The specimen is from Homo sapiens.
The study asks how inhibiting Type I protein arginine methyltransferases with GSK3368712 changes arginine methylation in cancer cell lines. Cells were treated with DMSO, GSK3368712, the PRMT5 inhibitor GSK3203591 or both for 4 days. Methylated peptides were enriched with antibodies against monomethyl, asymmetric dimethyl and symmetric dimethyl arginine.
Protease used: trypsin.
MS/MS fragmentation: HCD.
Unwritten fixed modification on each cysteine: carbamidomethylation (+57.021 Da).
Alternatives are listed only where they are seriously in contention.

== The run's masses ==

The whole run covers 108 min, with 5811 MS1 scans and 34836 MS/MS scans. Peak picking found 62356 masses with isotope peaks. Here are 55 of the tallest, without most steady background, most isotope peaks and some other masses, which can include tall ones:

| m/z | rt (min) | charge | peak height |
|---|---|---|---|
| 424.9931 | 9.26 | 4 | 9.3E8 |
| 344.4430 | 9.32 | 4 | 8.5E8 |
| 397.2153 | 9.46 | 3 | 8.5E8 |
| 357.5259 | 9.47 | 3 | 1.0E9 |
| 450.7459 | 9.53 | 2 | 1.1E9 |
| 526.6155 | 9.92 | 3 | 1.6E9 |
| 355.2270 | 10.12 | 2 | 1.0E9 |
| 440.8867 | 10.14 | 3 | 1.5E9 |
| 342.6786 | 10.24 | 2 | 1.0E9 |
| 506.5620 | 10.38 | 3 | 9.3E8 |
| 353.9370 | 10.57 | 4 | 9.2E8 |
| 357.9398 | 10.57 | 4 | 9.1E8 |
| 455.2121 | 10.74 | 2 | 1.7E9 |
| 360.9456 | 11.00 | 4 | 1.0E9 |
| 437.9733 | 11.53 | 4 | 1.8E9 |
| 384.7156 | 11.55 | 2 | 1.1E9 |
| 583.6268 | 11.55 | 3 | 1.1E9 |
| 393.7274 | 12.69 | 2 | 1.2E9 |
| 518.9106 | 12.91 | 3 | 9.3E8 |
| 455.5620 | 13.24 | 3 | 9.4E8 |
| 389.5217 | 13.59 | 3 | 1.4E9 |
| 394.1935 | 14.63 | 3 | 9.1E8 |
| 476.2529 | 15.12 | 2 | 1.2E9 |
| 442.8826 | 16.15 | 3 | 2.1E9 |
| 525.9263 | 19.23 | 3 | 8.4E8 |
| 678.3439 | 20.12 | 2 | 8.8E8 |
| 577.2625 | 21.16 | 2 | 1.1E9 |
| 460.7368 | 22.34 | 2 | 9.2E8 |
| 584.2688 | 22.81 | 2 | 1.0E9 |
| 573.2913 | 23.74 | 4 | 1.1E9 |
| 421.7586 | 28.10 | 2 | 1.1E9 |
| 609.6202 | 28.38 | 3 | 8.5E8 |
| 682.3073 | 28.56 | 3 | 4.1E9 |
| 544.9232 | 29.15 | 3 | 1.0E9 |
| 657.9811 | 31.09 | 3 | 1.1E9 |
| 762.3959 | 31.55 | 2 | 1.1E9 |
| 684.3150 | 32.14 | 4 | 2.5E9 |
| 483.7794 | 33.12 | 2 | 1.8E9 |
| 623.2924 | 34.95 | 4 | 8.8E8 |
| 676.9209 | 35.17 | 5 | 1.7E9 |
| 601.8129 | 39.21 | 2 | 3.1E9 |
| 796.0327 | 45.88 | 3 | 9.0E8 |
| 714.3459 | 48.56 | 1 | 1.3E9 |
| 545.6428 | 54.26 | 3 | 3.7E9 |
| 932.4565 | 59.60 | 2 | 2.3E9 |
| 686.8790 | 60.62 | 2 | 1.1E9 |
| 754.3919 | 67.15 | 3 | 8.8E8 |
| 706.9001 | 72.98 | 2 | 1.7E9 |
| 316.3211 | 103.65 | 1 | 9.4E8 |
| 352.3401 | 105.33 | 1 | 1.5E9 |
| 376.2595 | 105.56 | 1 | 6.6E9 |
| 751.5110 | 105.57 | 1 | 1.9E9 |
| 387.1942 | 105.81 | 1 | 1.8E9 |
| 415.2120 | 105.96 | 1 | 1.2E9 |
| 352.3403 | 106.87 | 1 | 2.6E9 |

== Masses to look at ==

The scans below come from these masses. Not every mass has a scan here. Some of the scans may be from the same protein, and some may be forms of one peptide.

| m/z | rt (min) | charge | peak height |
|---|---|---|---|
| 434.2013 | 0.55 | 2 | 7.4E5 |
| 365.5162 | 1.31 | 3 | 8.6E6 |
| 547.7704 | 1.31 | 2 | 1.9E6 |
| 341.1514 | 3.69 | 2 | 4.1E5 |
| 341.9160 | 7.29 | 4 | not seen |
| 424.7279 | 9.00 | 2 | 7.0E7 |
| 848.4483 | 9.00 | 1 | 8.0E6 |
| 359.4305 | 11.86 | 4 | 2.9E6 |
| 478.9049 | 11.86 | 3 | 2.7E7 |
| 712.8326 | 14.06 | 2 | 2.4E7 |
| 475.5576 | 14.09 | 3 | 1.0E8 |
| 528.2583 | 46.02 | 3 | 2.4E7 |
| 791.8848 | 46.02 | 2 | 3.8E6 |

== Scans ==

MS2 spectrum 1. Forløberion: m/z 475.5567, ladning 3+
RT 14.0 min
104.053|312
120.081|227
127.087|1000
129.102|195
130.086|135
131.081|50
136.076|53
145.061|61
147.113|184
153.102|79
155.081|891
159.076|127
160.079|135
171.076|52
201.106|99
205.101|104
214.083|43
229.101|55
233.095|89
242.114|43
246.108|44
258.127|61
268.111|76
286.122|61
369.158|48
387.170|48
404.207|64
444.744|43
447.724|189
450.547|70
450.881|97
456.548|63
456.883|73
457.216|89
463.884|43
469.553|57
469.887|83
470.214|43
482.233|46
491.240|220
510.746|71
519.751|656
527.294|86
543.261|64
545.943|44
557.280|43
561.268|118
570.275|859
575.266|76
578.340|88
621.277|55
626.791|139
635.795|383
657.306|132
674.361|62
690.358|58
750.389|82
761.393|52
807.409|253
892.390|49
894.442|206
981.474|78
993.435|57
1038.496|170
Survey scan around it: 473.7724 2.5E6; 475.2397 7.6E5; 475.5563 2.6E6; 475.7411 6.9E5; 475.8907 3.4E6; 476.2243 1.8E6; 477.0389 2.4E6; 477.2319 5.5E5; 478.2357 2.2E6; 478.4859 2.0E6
Possible peptides:
1. GPMTGSSGGDR[Methyl]GGFK, firm, 99%
Ion assignments:
mz,ion
104.053,imm(M)
120.081,imm(F)
127.087,a2
129.102,y1-H2O
130.086,y1-NH3
131.081,internal TG-CO
145.061,internal GS
147.113,y1
155.081,b2
159.076,internal TG
201.106,internal PM-CO
205.101,internal MT-CO
229.101,internal PM
233.095,internal MT
246.108,internal TGS
258.127,a3
268.111,b3-H2O
286.122,b3
369.158,b4-H2O
387.170,b4
404.207,y8^2
447.724,y9^2
456.548,y14^3
456.883,y14^3 isotope
457.216,y14^3 2nd isotope
469.553,p-H2O^3
469.887,p-H2O^3 isotope
482.233,y10-H2O^2
491.240,y10^2
510.746,y11-H2O^2
519.751,y11^2
561.268,y12-H2O^2
570.275,y12^2
578.340,y5
626.791,y13-H2O^2
635.795,y13^2
750.389,y7
807.409,y8
894.442,y9
981.474,y10
1038.496,y11

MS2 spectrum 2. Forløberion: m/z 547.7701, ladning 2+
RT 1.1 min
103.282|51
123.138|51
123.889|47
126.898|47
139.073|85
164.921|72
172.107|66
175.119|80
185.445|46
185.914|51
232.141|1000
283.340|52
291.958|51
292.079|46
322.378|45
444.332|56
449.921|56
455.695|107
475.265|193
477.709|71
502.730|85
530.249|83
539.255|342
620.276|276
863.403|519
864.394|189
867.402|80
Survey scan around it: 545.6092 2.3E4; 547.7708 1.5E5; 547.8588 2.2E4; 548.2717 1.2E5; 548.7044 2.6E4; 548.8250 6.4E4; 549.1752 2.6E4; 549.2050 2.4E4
Possible peptides:
1. GR[Methyl]GGYDKDGR, good, 90%
Ion assignments:
mz,ion
175.119,y1
232.141,y2
475.265,y4
539.255,p-NH3^2
620.276,b6
863.403,b8
867.402,y8

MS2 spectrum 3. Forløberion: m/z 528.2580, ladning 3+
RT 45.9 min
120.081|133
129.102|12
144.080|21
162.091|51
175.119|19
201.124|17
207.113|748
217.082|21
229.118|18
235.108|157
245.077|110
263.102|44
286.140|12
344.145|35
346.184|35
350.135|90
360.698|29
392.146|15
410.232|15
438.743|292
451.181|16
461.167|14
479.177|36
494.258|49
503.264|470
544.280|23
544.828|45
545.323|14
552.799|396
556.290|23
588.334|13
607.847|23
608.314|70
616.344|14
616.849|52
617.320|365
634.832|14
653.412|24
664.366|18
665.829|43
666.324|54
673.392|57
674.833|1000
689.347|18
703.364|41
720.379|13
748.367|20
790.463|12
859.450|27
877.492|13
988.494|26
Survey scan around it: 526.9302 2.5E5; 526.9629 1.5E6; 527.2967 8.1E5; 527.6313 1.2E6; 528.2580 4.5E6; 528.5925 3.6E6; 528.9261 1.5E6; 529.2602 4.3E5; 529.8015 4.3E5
Possible peptides:
1. SFDEVEGVFGR[Methyl]GGGR, firm, 99%
Ion assignments:
mz,ion
120.081,imm(F)
175.119,y1
201.124,internal EV-CO
207.113,a2
217.082,internal DE-CO
229.118,internal EV
235.108,b2
245.077,internal DE
263.102,internal FD
286.140,internal VEG
344.145,internal DEV
346.184,y4
350.135,b3
360.698,y7^2
392.146,internal FDE
410.232,y8^2
438.743,y9^2
451.181,a4
461.167,b4-H2O
479.177,b4
494.258,y10-H2O^2
503.264,y10^2
544.280,y11-NH3^2
552.799,y11^2
556.290,y6-NH3
608.314,y12-H2O^2
617.320,y12^2
665.829,y13-H2O^2
666.324,y13-NH3^2
674.833,y13^2
703.364,y7-NH3
748.367,y14^2
859.450,y9-NH3
988.494,y10-NH3

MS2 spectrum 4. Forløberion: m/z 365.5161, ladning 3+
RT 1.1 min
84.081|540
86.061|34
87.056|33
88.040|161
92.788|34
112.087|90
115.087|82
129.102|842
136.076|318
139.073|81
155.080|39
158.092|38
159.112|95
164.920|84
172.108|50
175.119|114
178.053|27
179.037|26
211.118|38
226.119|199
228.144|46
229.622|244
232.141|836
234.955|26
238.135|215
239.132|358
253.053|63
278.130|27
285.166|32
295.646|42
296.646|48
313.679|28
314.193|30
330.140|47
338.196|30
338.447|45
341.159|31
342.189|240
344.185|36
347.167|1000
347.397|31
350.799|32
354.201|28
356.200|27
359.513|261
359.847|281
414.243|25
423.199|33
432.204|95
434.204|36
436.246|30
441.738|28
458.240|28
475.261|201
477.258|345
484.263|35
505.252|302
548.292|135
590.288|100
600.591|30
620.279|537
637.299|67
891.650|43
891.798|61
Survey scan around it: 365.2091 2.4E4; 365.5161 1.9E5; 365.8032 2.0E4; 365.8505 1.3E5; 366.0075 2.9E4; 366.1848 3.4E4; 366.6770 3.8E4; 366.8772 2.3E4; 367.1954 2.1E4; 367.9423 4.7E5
Same neutral mass as scan 2, at another charge and at about the same time. The peaks in common include scan 2's b6, y1, y2 and y4.
Possible peptides:
1. GR[Methyl]GGYDKDGR, firm, 99%
Ion assignments:
mz,ion
84.081,imm(K-NH3)
88.040,imm(D)
112.087,imm(R-NH3)
136.076,imm(Y)
158.092,y1-NH3
175.119,y1
211.118,b2-NH3
228.144,b2
229.622,y4-NH3^2
232.141,y2
238.135,y4^2
285.166,b3
295.646,y5^2
314.193,a4
330.140,y3-NH3
342.189,b4
347.167,y3
359.513,p-H2O^3
359.847,p-NH3^3
423.199,b8-H2O^2
432.204,b8^2
434.204,y8^2
458.240,y4-NH3
475.261,y4
477.258,a5
505.252,b5
590.288,y5
620.279,b6

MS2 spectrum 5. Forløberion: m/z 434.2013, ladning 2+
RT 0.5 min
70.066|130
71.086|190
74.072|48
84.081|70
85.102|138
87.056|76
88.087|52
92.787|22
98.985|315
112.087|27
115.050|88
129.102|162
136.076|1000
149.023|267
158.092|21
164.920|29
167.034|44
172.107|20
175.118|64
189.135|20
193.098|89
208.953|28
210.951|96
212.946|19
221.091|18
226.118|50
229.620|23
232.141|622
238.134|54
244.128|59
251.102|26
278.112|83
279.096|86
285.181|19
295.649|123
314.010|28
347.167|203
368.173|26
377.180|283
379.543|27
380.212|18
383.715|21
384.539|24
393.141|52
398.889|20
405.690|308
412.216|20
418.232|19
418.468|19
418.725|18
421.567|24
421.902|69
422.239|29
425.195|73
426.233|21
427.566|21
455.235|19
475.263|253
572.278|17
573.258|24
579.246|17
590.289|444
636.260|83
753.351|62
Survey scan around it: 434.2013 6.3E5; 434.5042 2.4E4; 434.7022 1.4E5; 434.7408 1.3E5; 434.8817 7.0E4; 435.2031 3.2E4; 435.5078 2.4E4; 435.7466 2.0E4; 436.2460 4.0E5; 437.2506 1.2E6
Compared with scan 2, the neutral mass is about 227.14 Da lighter. Recurring here: scan 2's y1, y2 and y4. Shifted by that mass: scan 2's b6 to 393.141 (b4 here), b8 to 636.260 (b6 here).
Possible peptides:
1. GGYDKDGR, firm, 99%
Ion assignments:
mz,ion
84.081,imm(K-NH3)
87.056,a2
112.087,imm(R-NH3)
115.050,b2
136.076,imm(Y)
158.092,y1-NH3
175.118,y1
193.098,internal GY-CO
221.091,internal GY
229.620,y4-NH3^2
232.141,y2
238.134,y4^2
244.128,internal DK
251.102,internal YD-CO
278.112,b3
279.096,internal YD
295.649,y5^2
347.167,y3
368.173,y6-H2O^2
377.180,y6^2
393.141,b4
405.690,y7^2
425.195,p-H2O^2
475.263,y4
572.278,y5-H2O
573.258,y5-NH3
590.289,y5
636.260,b6
753.351,y6

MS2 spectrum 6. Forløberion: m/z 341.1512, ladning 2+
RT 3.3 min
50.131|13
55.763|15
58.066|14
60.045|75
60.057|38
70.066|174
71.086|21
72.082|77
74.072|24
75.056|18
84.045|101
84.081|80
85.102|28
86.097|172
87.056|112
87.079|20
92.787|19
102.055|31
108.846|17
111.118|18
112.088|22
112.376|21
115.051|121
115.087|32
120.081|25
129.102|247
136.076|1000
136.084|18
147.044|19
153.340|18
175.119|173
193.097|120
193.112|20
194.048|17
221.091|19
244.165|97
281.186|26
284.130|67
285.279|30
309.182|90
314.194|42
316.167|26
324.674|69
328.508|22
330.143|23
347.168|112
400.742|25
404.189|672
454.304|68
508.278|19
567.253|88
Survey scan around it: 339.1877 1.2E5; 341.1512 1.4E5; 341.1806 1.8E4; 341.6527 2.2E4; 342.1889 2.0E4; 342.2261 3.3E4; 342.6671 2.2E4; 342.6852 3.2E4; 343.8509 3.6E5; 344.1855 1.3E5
Possible peptides:
1. GGYGGDR, fair, 80%
Ion assignments:
mz,ion
87.056,a2
112.088,imm(R-NH3)
115.051,b2
136.076,imm(Y)
175.119,y1
193.097,internal GY-CO
221.091,internal GY
284.130,y5^2
330.143,y3-NH3
347.168,y3
404.189,y4
567.253,y5

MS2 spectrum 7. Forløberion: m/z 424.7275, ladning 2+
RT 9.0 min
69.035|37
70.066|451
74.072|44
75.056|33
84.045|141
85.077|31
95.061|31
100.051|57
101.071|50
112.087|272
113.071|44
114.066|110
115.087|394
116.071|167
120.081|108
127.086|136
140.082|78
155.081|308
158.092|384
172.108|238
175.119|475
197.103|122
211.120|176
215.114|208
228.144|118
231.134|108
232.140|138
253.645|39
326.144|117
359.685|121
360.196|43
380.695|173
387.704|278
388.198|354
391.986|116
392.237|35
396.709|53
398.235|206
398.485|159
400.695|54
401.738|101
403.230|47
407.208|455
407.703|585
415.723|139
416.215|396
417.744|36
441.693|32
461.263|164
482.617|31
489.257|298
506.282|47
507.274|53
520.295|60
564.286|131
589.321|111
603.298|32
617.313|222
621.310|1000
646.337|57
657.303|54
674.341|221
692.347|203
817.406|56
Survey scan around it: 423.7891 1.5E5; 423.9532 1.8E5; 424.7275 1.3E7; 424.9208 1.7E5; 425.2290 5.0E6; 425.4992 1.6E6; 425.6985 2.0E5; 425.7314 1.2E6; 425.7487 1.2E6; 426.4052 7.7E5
Possible peptides:
1. GR[Methyl]GGFQGR, firm, 99%
Ion assignments:
mz,ion
84.045,imm(Q-NH3)
101.071,imm(Q)
112.087,imm(R-NH3)
120.081,imm(F)
158.092,y1-NH3
175.119,y1
211.120,b2-NH3
215.114,y2-NH3
228.144,b2
232.140,y2
360.196,y3
387.704,y7-NH3^2
415.723,p-H2O^2
416.215,p-NH3^2
461.263,a5
489.257,b5
507.274,y4
564.286,y5
589.321,a6
617.313,b6
621.310,y6
646.337,a7
657.303,b7-NH3
674.341,b7

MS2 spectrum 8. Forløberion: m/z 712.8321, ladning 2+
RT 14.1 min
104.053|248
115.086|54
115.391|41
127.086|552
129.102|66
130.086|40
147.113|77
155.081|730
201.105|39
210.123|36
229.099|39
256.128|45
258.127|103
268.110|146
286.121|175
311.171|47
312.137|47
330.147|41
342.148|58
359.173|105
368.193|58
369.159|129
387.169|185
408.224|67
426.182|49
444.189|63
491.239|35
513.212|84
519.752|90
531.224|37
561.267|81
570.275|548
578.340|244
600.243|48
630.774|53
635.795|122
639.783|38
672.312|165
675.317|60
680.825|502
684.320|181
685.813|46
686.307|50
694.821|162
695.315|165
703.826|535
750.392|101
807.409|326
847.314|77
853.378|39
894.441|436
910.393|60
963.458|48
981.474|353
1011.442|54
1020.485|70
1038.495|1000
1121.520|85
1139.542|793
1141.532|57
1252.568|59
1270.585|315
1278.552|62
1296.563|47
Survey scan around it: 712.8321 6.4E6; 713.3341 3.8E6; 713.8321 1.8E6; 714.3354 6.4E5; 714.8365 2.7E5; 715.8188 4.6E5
Same neutral mass as scan 1, in a different charge state and at about the same time. The peaks in common include that scan's y8, y9, y10, y10^2, y11, y11^2, y12^2 and y13^2.
Possible peptides:
1. GPMTGSSGGDR[Methyl]GGFK, firm, 99%
Ion assignments:
mz,ion
104.053,imm(M)
127.086,a2
129.102,y1-H2O
130.086,y1-NH3
147.113,y1
155.081,b2
201.105,internal PM-CO
229.099,internal PM
258.127,a3
268.110,b3-H2O
286.121,b3
312.137,internal PMT-H2O
330.147,internal PMT
359.173,a4
369.159,b4-H2O
387.169,b4
408.224,y4
426.182,b5-H2O
444.189,b5
491.239,y10^2
513.212,b6-H2O
519.752,y11^2
531.224,b6
561.267,y12-H2O^2
570.275,y12^2
578.340,y5
600.243,b7-H2O
630.774,b14-H2O^2
635.795,y13^2
639.783,b14^2
675.317,y14-H2O^2
684.320,y14^2
703.826,p-H2O^2
750.392,y7
807.409,y8
894.441,y9
963.458,y10-H2O
981.474,y10
1020.485,y11-H2O
1038.495,y11
1139.542,y12
1252.568,y13-H2O
1270.585,y13
1278.552,b14

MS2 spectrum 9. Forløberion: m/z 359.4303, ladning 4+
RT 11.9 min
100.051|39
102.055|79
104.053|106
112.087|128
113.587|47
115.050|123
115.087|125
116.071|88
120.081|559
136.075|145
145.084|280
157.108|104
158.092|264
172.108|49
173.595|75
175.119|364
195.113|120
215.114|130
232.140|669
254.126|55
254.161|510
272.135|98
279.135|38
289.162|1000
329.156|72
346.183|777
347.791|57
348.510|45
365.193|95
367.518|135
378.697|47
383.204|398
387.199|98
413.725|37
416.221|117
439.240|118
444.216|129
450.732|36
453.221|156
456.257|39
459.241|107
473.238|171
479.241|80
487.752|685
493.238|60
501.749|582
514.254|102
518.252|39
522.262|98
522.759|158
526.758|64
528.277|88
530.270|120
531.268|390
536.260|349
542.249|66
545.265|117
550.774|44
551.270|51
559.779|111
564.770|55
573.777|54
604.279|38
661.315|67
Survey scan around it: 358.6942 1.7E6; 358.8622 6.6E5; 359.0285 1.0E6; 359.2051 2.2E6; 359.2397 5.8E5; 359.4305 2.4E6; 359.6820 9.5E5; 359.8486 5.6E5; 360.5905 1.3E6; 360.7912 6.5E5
Possible peptides:
1. RPEFMR[Methyl]GGGSGGGR, firm, 99%
Ion assignments:
mz,ion
102.055,imm(E)
104.053,imm(M)
112.087,imm(R-NH3)
115.050,internal GG
120.081,imm(F)
145.084,y3^2
157.108,y1-H2O
158.092,y1-NH3
173.595,y4^2
175.119,y1
215.114,y2-NH3
232.140,y2
254.161,b2
272.135,y3-NH3
289.162,y3
329.156,y4-NH3
346.183,y4
365.193,b3-H2O
378.697,y9-H2O^2
383.204,b3
416.221,b6^2
444.216,y10-H2O^2
453.221,y10^2
473.238,b8^2
493.238,b9-NH3^2
501.749,b9^2
526.758,y11^2
530.270,b4
536.260,b10-H2O^2
545.265,b10^2
564.770,b11-H2O^2
573.777,b11^2
604.279,y8
661.315,b5

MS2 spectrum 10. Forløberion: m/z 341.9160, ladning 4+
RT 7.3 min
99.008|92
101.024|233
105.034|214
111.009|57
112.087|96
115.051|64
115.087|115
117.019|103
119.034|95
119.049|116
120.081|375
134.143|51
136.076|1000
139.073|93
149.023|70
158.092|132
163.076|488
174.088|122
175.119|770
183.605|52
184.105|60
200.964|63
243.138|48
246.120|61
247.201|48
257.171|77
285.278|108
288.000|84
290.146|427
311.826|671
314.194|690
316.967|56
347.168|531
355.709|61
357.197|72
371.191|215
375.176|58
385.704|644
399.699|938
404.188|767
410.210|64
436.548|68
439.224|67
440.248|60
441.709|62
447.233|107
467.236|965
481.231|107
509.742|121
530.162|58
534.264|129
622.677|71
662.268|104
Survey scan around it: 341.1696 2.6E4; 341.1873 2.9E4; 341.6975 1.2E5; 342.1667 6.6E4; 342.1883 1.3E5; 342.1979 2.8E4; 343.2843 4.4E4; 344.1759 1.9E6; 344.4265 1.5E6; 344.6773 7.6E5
Possible peptides:
1. GGRGGDR[Dimethyl]GGYGGDR, tentative, 40%
2. GGR[Dimethyl]GGDRGGYGGDR, tentative, 40%
Positional isomers that this scan does not fully resolve.
Ion assignments under the best match:
mz,ion
112.087,imm(R-NH3)
115.051,b2
136.076,imm(Y)
158.092,y1-NH3
174.088,y3^2
175.119,y1
290.146,y2
347.168,y3
371.191,b8^2
399.699,b9^2
404.188,y4
436.548,y13^3
481.231,b10^2
509.742,b11^2

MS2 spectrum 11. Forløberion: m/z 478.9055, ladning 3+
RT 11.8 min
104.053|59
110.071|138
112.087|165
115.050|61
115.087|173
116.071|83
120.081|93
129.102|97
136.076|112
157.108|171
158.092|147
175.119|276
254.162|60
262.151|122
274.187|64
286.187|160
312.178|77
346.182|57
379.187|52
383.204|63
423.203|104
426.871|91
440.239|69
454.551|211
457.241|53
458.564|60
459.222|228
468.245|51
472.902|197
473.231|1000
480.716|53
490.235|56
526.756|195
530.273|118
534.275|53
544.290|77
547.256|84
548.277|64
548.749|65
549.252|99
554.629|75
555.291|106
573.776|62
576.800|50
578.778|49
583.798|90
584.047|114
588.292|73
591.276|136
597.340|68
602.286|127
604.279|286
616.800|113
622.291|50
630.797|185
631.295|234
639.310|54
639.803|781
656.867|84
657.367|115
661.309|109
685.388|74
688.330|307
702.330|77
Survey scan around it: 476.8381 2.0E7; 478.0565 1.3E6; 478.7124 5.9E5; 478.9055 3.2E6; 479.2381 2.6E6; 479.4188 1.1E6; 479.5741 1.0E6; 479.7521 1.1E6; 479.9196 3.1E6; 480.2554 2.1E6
The same neutral mass as scan 9, at another charge and at about the same time. Recurring here: scan 9's b3, b4, b5, b11^2, y1, y4, y8 and y11^2.
Possible peptides:
1. RPEFMR[Methyl]GGGSGGGR, firm, 99%
Ion assignments:
mz,ion
104.053,imm(M)
112.087,imm(R-NH3)
115.050,internal GG
120.081,imm(F)
157.108,y1-H2O
158.092,y1-NH3
175.119,y1
254.162,b2
346.182,y4
379.187,y9-NH3^2
383.204,b3
426.871,y13^3
472.902,p-H2O^3
490.235,y6
526.756,y11^2
530.273,b4
547.256,y7
573.776,b11^2
591.276,y12^2
602.286,b12^2
604.279,y8
622.291,b13-NH3^2
630.797,b13^2
631.295,y13-NH3^2
639.803,y13^2
661.309,b5

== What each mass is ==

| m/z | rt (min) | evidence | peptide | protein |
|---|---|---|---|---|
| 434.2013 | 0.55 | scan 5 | GGYDKDGR | TAF15 |
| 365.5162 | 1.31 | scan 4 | GR[Methyl]GGYDKDGR | TAF15 |
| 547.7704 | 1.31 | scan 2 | GR[Methyl]GGYDKDGR | TAF15 |
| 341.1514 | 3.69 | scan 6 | GGYGGDR (uncertain) | TAF15, if the peptide is right |
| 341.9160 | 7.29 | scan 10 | GGRGGDR[Dimethyl]GGYGGDR (site uncertain) | TAF15 |
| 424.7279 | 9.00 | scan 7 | GR[Methyl]GGFQGR | TAF15 (or a close relative) |
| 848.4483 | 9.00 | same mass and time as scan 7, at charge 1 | GR[Methyl]GGFQGR | TAF15 (or a close relative) |
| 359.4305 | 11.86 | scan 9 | RPEFMR[Methyl]GGGSGGGR | TAF15 |
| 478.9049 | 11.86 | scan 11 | RPEFMR[Methyl]GGGSGGGR | TAF15 |
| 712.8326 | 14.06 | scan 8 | GPMTGSSGGDR[Methyl]GGFK | TAF15 |
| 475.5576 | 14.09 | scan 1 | GPMTGSSGGDR[Methyl]GGFK | TAF15 |
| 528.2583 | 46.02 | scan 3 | SFDEVEGVFGR[Methyl]GGGR | GIGYF2 |
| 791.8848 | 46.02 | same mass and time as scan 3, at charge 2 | SFDEVEGVFGR[Methyl]GGGR | GIGYF2 |

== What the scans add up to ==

- Scans 1, 2, 4, 5, 7, 8, 9, 10 and 11: 6 peptides of TATA-binding protein-associated factor 2N (TAF15, Q92804). These scans cover residues 186-210, 321-334, 342-349 and 409-422 of its 592 residues. 1 of the peptides could also come from a close relative. Scan 6 may belong here too.